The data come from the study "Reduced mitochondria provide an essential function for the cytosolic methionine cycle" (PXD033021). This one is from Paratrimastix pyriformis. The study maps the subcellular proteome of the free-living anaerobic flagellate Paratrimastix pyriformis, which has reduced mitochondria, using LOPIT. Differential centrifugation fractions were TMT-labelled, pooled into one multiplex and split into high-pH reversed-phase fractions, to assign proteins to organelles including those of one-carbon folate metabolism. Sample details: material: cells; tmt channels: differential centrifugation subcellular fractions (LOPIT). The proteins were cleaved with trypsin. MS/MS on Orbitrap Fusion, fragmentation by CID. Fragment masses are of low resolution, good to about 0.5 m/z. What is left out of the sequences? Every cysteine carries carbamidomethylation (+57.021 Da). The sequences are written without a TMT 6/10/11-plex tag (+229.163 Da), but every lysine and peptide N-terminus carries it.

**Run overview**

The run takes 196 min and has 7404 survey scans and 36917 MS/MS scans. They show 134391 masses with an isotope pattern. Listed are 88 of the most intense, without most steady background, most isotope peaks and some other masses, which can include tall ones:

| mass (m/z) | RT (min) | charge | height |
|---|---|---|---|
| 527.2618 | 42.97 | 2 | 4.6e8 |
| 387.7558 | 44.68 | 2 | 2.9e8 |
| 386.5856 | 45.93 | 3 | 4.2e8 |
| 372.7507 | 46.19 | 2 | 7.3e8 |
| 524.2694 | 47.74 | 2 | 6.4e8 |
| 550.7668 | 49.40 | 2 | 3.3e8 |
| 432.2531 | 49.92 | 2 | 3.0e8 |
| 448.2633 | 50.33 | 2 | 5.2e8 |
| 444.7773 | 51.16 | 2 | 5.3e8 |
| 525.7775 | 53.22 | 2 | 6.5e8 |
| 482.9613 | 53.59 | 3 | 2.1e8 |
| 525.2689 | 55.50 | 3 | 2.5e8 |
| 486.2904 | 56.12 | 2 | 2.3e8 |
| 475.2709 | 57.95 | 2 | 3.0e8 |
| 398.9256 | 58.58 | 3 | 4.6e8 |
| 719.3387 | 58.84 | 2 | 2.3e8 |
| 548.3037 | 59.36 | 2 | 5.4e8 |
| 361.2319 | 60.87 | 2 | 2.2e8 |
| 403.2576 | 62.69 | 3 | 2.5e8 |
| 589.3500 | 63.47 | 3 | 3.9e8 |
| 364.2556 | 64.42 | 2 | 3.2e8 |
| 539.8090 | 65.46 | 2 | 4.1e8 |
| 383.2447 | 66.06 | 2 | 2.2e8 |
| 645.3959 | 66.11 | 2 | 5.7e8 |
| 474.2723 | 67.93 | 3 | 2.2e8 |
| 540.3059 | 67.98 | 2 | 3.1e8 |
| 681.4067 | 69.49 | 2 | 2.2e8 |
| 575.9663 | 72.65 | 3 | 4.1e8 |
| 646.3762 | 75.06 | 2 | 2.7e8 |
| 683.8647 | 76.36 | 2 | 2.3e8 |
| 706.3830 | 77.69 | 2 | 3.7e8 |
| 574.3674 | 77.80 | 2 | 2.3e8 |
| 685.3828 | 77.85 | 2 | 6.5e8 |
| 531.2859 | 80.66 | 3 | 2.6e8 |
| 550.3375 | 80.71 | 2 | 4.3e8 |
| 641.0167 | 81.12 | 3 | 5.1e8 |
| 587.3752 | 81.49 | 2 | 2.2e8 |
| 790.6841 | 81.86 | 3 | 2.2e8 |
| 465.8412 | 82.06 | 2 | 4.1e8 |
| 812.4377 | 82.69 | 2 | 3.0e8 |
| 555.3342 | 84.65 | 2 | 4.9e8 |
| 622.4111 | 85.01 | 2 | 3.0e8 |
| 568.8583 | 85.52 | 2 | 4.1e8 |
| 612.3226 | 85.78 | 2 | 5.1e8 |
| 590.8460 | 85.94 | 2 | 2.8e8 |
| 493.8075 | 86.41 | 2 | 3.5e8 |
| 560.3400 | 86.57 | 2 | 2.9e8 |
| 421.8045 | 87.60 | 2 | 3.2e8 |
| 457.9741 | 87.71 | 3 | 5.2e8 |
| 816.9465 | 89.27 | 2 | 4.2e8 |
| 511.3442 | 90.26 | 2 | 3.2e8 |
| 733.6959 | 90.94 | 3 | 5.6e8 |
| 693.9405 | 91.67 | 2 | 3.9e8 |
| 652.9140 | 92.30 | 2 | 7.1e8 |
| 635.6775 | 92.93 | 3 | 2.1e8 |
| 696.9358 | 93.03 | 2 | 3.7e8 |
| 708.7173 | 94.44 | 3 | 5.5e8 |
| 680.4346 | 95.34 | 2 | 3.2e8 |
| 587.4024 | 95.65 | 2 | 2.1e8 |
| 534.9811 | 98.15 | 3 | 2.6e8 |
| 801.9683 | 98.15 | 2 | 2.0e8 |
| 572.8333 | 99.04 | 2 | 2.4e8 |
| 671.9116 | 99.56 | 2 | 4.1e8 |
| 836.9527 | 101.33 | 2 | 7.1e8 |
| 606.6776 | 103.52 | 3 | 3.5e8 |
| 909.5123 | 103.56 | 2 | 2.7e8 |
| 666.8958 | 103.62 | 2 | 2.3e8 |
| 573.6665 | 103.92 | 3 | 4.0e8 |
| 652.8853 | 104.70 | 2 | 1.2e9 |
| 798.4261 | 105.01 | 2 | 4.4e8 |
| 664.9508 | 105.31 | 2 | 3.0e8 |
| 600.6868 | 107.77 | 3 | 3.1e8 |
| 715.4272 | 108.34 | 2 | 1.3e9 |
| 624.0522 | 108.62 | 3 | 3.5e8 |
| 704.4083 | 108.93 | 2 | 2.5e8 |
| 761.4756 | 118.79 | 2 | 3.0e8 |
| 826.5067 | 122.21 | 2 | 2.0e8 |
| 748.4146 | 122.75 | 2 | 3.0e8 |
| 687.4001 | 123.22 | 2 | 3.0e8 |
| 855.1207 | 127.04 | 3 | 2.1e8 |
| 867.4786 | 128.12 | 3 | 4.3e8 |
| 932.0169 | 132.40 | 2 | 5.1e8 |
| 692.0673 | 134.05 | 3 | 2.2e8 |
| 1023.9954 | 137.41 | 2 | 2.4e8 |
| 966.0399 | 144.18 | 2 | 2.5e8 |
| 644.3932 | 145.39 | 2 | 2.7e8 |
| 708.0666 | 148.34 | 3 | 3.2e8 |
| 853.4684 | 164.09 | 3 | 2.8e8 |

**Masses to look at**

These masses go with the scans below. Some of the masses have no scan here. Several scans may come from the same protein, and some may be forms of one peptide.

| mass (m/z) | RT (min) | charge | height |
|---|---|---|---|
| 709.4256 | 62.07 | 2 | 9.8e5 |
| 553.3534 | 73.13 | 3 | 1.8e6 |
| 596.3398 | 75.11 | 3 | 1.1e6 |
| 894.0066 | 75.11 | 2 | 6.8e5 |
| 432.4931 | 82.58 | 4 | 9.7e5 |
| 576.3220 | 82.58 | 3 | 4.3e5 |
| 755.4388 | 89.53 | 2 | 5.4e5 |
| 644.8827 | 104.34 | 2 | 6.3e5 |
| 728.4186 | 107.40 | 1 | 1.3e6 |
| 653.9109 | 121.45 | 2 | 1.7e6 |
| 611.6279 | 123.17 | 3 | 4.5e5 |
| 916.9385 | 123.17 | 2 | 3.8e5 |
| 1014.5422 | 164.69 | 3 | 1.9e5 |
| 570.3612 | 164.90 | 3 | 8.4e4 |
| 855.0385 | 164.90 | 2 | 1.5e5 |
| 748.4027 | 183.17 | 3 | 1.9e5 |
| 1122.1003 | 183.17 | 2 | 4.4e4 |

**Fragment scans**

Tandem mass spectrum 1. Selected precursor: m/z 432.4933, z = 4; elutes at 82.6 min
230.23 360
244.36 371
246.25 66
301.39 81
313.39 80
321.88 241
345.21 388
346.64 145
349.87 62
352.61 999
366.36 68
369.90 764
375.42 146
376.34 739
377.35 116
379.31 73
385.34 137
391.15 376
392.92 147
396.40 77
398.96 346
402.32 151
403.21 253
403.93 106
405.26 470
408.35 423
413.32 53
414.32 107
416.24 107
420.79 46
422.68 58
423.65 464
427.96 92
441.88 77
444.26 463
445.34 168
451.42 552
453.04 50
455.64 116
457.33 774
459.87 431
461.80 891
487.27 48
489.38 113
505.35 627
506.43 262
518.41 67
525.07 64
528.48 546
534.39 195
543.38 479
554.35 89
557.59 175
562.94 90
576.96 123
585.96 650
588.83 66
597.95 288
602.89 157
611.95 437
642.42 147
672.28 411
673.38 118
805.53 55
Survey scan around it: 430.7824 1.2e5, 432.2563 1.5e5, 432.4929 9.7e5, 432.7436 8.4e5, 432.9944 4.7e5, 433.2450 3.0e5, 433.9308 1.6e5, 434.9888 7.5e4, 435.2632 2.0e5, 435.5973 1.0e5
Ranking:
  DVLDHLYHEK	0.99
Matched peaks: y3^2+ at 321.88, b1 at 345.21, y6^3+ at 352.61, y1 at 376.34, y1 M+1 at 377.35, y7^3+ at 391.15, b5-H2O^2+ at 396.40, y4^2+ at 403.21, b5^2+ at 405.26, a2 at 416.24, b2 at 444.26, b2 M+1 at 445.34, y5^2+ at 459.87, b6^2+ or y9^3+ at 461.80, y2-H2O at 487.27, y2 at 505.35, y2 M+1 at 506.43, y6^2+ at 528.48, b7-H2O^2+ at 534.39, b7^2+ at 543.38, y7-H2O^2+ at 576.96, y7^2+ at 585.96, b8-H2O^2+ at 602.89, b8^2+ at 611.95, y3 at 642.42, y4 at 805.53

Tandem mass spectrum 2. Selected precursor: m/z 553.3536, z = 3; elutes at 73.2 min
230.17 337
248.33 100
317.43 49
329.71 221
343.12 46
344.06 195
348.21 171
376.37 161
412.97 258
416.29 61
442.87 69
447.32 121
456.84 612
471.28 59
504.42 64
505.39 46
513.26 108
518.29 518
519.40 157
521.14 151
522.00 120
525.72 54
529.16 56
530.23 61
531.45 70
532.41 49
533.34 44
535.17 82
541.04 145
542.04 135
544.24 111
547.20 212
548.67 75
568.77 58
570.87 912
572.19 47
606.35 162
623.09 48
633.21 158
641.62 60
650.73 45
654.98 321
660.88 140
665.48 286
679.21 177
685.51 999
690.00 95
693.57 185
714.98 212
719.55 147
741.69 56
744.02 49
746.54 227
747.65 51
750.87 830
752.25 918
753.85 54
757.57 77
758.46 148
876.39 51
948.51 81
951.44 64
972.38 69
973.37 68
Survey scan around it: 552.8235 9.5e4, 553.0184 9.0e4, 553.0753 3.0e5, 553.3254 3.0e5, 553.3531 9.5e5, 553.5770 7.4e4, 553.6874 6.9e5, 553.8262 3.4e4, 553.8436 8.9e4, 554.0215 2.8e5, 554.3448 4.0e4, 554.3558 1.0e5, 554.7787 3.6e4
Ranking:
  VKPELDAAK	0.99
Matched peaks: y4^2+ at 317.43, b2^2+ at 344.06, y1 at 376.37, y2 at 447.32, b4^2+ at 456.84, b5^2+ at 513.26, y3 at 518.29, y3 M+1 at 519.40, b6^2+ at 570.87, b7^2+ at 606.35, b8-H2O^2+ or y4 at 633.21, y8^2+ at 665.48, y5 at 746.54, y5 M+1 at 747.65

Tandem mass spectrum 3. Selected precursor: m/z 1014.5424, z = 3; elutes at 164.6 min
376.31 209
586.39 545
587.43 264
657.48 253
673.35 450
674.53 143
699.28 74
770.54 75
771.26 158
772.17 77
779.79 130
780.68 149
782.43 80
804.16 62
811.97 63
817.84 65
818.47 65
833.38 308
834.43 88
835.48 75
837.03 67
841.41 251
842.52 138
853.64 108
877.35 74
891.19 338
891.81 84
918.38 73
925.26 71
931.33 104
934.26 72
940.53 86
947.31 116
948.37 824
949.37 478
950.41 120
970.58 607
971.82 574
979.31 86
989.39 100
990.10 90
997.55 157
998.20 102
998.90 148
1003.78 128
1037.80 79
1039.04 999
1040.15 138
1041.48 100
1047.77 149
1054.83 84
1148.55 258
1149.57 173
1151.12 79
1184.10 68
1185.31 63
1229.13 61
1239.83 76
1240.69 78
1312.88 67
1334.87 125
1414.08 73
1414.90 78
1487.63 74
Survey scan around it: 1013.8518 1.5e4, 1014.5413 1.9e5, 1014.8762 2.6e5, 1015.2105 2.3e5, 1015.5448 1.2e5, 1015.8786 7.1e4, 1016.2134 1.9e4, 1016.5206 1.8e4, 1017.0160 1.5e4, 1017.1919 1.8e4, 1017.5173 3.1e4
Ranking:
  LNSLLAEPNMTYGFLTVDCSPIK	0.99
Matched peaks: y1 at 376.31, y3 at 586.39, y3 M+1 at 587.43, b4 at 657.48, y4 at 673.35, y4 M+1 at 674.53, b5 at 770.54, b12-H2O^2+ at 779.79, y5 at 833.38, y5 M+1 at 834.43, b6 at 841.41, b6 M+1 at 842.52, b14^2+ at 891.19, y14^2+ or y6-NH3 at 931.33, b15^2+ at 947.31, y6 at 948.37, y6 M+1 at 949.37, b7 at 970.58, b16^2+ at 998.20, b17^2+ or y7 at 1047.77, y8 at 1148.55, y8 M+1 at 1149.57, y19-H2O^2+ at 1184.10, y20-H2O^2+ at 1240.69, b10 at 1312.88

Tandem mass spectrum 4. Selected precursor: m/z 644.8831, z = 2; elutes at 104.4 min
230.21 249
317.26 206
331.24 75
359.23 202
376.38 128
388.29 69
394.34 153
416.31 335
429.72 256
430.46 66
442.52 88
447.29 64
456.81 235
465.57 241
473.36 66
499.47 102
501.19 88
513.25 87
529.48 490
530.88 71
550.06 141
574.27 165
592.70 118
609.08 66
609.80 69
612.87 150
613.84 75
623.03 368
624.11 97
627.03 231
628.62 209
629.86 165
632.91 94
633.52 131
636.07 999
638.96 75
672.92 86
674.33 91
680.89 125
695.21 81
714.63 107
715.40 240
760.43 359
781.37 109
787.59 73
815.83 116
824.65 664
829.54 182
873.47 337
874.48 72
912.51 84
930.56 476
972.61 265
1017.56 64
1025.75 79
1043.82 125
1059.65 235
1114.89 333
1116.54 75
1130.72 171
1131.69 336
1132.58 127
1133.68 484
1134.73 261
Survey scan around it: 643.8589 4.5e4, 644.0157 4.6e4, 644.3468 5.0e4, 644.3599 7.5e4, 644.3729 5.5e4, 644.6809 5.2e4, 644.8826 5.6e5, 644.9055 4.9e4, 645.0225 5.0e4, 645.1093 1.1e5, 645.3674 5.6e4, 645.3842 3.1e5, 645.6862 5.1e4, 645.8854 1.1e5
Ranking:
  SVIWNTLAR	0.99
Matched peaks: b1 at 317.26, y3 at 359.23, a2 at 388.29, b2 at 416.31, b3 at 529.48, y5 at 574.27, precursor-H2O^2+ at 636.07, b4 at 715.40, y6 at 760.43, b5 at 829.54, y7 at 873.47, y7 M+1 at 874.48, b6-H2O at 912.51, b6 at 930.56, y8 at 972.61, b7-H2O at 1025.75

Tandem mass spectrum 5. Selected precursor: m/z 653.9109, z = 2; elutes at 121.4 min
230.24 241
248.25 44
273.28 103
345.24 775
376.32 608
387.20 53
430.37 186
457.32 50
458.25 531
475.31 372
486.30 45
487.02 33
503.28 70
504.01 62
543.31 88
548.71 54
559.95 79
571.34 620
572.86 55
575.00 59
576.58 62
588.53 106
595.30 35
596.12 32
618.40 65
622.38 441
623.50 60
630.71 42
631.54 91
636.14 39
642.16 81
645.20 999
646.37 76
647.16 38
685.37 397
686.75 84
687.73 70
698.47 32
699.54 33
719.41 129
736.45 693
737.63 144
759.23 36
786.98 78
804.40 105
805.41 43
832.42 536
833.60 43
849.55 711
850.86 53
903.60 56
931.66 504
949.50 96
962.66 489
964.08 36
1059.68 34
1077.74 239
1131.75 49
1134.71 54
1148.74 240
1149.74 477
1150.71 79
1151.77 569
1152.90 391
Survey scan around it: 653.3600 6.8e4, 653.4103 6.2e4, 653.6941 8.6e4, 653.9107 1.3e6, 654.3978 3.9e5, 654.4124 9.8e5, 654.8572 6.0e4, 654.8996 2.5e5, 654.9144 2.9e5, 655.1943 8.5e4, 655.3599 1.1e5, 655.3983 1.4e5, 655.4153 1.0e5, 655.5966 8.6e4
Ranking:
  DILNFVK	0.99
Matched peaks: b1 at 345.24, y1 at 376.32, a2 at 430.37, y2-H2O at 457.32, b2 at 458.25, y2 at 475.31, a3 at 543.31, b3 at 571.34, y3 at 622.38, y3 M+1 at 623.50, precursor-H2O^2+ at 645.20, b4 at 685.37, y4-NH3 at 719.41, y4 at 736.45, y4 M+1 at 737.63, a5 at 804.40, b5 at 832.42, b5 M+1 at 833.60, y5 at 849.55, a6 at 903.60, b6 at 931.66, y6 at 962.66

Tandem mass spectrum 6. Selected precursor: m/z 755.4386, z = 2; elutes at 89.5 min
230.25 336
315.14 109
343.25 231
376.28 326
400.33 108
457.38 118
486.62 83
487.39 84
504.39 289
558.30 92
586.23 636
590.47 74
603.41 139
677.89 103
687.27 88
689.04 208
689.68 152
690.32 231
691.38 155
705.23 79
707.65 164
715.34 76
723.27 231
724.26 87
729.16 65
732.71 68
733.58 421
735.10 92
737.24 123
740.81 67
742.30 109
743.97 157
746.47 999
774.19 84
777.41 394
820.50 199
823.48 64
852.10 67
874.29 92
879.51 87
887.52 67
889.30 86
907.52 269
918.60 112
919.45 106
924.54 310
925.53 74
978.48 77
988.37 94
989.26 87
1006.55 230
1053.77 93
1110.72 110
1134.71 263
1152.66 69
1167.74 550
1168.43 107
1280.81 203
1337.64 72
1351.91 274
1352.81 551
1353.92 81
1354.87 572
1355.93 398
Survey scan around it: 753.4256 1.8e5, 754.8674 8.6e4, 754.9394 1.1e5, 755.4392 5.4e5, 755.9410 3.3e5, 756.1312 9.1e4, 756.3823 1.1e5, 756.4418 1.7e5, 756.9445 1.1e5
Ranking:
  LGGEFSSVQK	0.99
Matched peaks: a1 at 315.14, b1 at 343.25, y1 at 376.28, b2 at 400.33, b3 at 457.38, y2-NH3 at 487.39, y2 at 504.39, a4 at 558.30, b4 at 586.23, y3 at 603.41, y4 at 690.32, b5-H2O at 715.34, b5 at 733.58, precursor-H2O^2+ at 746.47, y5 at 777.41, b6 at 820.50, a7 at 879.51, b7 at 907.52, y6 at 924.54, y6 M+1 at 925.53, a8 at 978.48, b8 at 1006.55, y7 at 1053.77, y8 at 1110.72, b9 at 1134.71, y9 at 1167.74

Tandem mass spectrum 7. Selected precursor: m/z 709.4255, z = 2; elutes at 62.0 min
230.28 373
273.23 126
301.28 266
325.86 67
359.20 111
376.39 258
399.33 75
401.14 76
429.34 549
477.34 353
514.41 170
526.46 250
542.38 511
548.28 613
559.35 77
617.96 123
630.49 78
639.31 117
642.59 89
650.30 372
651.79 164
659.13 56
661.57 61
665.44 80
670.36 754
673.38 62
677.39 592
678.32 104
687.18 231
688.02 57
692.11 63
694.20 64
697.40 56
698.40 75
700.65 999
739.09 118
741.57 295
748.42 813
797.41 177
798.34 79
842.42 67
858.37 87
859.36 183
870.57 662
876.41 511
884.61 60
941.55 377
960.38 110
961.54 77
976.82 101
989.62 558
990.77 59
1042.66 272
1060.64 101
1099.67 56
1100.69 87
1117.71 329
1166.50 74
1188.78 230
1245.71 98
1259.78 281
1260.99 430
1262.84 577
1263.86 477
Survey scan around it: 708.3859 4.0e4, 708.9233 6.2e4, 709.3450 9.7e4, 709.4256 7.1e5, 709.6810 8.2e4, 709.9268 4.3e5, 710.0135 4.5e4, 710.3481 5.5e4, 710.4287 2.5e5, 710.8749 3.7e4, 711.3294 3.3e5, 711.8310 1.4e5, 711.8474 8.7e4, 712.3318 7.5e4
Ranking:
  AQLQAEATK	0.99
Matched peaks: a1 at 273.23, b1 at 301.28, y1-NH3 at 359.20, y1 at 376.39, b2 at 429.34, y2 at 477.34, a3 at 514.41, b3 at 542.38, y3 at 548.28, y8^2+ at 559.35, b4 at 670.36, y4 at 677.39, y4 M+1 at 678.32, precursor-H2O^2+ at 700.65, b5 at 741.57, y5 at 748.42, b6 at 870.57, y6 at 876.41, b7 at 941.55, y7 at 989.62, y7 M+1 at 990.77, b8 at 1042.66, y8-H2O at 1099.67, y8-NH3 at 1100.69, y8 at 1117.71

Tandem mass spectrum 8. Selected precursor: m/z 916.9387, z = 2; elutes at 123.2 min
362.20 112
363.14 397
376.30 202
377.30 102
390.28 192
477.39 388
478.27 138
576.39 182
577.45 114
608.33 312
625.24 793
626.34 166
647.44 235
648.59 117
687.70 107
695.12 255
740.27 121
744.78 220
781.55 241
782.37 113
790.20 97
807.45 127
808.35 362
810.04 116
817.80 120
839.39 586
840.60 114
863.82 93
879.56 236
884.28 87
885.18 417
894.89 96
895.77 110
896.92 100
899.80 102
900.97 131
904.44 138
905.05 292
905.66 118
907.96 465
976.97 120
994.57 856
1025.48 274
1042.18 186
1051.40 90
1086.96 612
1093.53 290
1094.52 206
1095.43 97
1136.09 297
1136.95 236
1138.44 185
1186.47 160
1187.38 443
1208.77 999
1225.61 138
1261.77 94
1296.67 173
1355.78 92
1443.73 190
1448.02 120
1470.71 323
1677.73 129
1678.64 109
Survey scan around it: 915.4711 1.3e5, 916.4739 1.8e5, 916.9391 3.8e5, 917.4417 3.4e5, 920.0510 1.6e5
Ranking:
  CFASLADVDFDTSR	0.99
Matched peaks: a1 at 362.20, y3 at 363.14, b1 at 390.28, b3 at 608.33, y5 at 625.24, y5 M+1 at 626.34, b4 at 695.12, y6 at 740.27, b5 at 808.35, y7 at 839.39, b6 at 879.56, precursor-H2O^2+ at 907.96, b7 at 994.57, y9 at 1025.48, b8 at 1093.53, b8 M+1 at 1094.52, y10 at 1138.44, b9 at 1208.77, y11 at 1225.61, y12 at 1296.67, b10 at 1355.78, y13 at 1443.73, b11 at 1470.71

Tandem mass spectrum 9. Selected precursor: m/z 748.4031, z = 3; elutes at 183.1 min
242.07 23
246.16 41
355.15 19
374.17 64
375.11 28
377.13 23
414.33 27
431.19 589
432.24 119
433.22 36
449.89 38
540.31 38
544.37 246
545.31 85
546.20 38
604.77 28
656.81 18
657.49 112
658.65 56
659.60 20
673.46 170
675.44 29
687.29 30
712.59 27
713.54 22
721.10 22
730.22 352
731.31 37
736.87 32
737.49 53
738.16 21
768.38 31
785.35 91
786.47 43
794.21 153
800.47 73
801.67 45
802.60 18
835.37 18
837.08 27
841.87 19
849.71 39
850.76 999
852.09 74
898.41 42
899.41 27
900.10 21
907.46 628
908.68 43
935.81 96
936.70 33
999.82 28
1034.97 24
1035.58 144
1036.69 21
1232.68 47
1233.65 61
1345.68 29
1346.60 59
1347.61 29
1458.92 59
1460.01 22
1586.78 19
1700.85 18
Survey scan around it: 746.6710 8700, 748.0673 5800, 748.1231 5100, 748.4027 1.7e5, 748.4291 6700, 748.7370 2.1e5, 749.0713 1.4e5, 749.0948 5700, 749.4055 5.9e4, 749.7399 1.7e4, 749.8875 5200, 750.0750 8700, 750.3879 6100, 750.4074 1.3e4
Ranking:
  FYFLSDDDLLQILGQAR	0.99
Matched peaks: y2 at 246.16, y3 at 374.17, b1 at 377.13, y4-NH3 at 414.33, y4 at 431.19, y4 M+1 at 432.24, y8^2+ at 449.89, b2 at 540.31, y5 at 544.37, y5 M+1 at 545.31, y6 at 657.49, y6 M+1 at 658.65, b9^2+ at 673.46, b3 at 687.29, b10-H2O^2+ at 721.10, b10^2+ at 730.22, y7-NH3 at 768.38, y7 at 785.35, y7 M+1 at 786.47, b11^2+ at 794.21, b4 at 800.47, b12^2+ at 850.76, b13^2+ at 907.46, b14^2+ at 935.81, b15^2+ at 999.82, b16^2+ at 1034.97, b8 at 1232.68, b9 at 1345.68, b10 at 1458.92, b10 M+1 at 1460.01, b11 at 1586.78

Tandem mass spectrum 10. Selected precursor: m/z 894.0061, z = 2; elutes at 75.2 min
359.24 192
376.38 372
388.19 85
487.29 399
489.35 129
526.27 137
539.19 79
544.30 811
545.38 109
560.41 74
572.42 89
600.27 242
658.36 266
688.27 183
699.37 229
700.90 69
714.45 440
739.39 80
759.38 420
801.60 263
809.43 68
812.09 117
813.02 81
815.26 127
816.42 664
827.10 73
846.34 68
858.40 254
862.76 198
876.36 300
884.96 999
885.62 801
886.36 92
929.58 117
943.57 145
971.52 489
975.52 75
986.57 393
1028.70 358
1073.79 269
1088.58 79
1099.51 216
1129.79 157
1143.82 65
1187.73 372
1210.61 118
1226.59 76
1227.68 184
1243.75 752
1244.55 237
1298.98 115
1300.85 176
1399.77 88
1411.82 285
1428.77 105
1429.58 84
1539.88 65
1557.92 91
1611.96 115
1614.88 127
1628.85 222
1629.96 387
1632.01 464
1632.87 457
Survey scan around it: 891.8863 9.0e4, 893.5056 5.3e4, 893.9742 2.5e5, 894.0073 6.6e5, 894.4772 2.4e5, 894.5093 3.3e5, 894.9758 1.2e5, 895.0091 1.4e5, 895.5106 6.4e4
Ranking:
  EQLNSGLGTNPAK	0.99
Matched peaks: b1 at 359.24, y1 at 376.38, b2 at 487.29, y3-H2O at 526.27, y3 at 544.30, y3 M+1 at 545.38, a3 at 572.42, b3 at 600.27, y4 at 658.36, b4 at 714.45, y5 at 759.38, b5 at 801.60, y6 at 816.42, b6 at 858.40, precursor-H2O^2+ at 884.96, y7 at 929.58, a7 at 943.57, b7 at 971.52, y8 at 986.57, b8 at 1028.70, y9 at 1073.79, b9 at 1129.79, y10 at 1187.73, b10-NH3 at 1226.59, b10 at 1243.75, y11 at 1300.85, b12 at 1411.82, y12 at 1428.77, y12 M+1 at 1429.58

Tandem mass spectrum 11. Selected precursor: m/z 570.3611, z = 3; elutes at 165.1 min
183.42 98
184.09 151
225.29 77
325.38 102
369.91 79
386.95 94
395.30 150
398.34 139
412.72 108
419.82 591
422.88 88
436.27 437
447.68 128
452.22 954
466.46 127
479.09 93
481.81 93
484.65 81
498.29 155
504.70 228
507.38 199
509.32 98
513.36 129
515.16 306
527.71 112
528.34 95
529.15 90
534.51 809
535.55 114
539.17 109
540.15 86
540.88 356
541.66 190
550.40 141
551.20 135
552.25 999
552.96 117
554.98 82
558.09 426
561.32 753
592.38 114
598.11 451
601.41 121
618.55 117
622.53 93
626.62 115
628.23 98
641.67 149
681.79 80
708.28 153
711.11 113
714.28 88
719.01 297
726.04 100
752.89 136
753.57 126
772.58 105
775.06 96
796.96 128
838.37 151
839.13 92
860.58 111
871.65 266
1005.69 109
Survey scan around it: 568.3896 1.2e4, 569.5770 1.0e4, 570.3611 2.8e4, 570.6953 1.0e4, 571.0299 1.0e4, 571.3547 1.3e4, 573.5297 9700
Ranking:
  LGGAPFVPLLGLGLR	0.90
Matched peaks: y8^2+ at 419.82, b7^2+ at 436.27, b8^2+ at 484.65, y5 at 515.16, b4 at 528.34, b10^2+ at 598.11, y12^2+ or b11^2+ at 626.62, y6 at 628.23, y8 at 838.37

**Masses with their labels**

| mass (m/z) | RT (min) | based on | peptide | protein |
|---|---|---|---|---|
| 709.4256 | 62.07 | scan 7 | AQLQAEATK | Dynein heavy chain 2 (A0ABQ8UCZ1) |
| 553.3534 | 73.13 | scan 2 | VKPELDAAK | Dynein heavy chain 2 (A0ABQ8UCZ1) |
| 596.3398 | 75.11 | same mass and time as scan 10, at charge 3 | EQLNSGLGTNPAK | Dynein heavy chain 2 (A0ABQ8UCZ1) |
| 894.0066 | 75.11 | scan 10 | EQLNSGLGTNPAK | Dynein heavy chain 2 (A0ABQ8UCZ1) |
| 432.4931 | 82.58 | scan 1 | DVLDHLYHEK | Dynein heavy chain 2 (A0ABQ8UCZ1) |
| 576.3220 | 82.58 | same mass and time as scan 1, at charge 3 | DVLDHLYHEK | Dynein heavy chain 2 (A0ABQ8UCZ1) |
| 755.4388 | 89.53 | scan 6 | LGGEFSSVQK | Dynein heavy chain 2 (A0ABQ8UCZ1) |
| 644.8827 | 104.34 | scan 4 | SVIWNTLAR | Dynein heavy chain 2 (A0ABQ8UCZ1) |
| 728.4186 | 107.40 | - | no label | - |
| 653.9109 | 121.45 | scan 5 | DILNFVK | Dynein heavy chain 2 (A0ABQ8UCZ1) |
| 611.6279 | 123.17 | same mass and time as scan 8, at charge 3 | CFASLADVDFDTSR | Dynein heavy chain 2 (A0ABQ8UCZ1) |
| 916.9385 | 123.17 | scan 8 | CFASLADVDFDTSR | Dynein heavy chain 2 (A0ABQ8UCZ1) |
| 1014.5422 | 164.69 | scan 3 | LNSLLAEPNMTYGFLTVDCSPIK | Dynein heavy chain 2 (A0ABQ8UCZ1) |
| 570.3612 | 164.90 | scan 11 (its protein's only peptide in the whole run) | LGGAPFVPLLGLGLR | LisH domain-containing protein (A0ABQ8UR06) (rests on one peptide) |
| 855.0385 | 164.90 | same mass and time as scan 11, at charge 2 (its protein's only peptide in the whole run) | LGGAPFVPLLGLGLR | LisH domain-containing protein (A0ABQ8UR06) (rests on one peptide) |
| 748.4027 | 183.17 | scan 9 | FYFLSDDDLLQILGQAR | Dynein heavy chain 2 (A0ABQ8UCZ1) |
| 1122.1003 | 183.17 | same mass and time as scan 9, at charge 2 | FYFLSDDDLLQILGQAR | Dynein heavy chain 2 (A0ABQ8UCZ1) |

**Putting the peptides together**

- Scans 1, 2, 3, 4, 5, 6, 7, 8, 9 and 10: 10 peptides of Dynein heavy chain 2 (PAPYR_7518, A0ABQ8UCZ1). These scans cover residues 762-768, 879-888, 1240-1262, 1769-1777, 1840-1856, 1868-1881, 2033-2042, 2460-2468, 3043-3055 and 3472-3480 of its 3823 residues.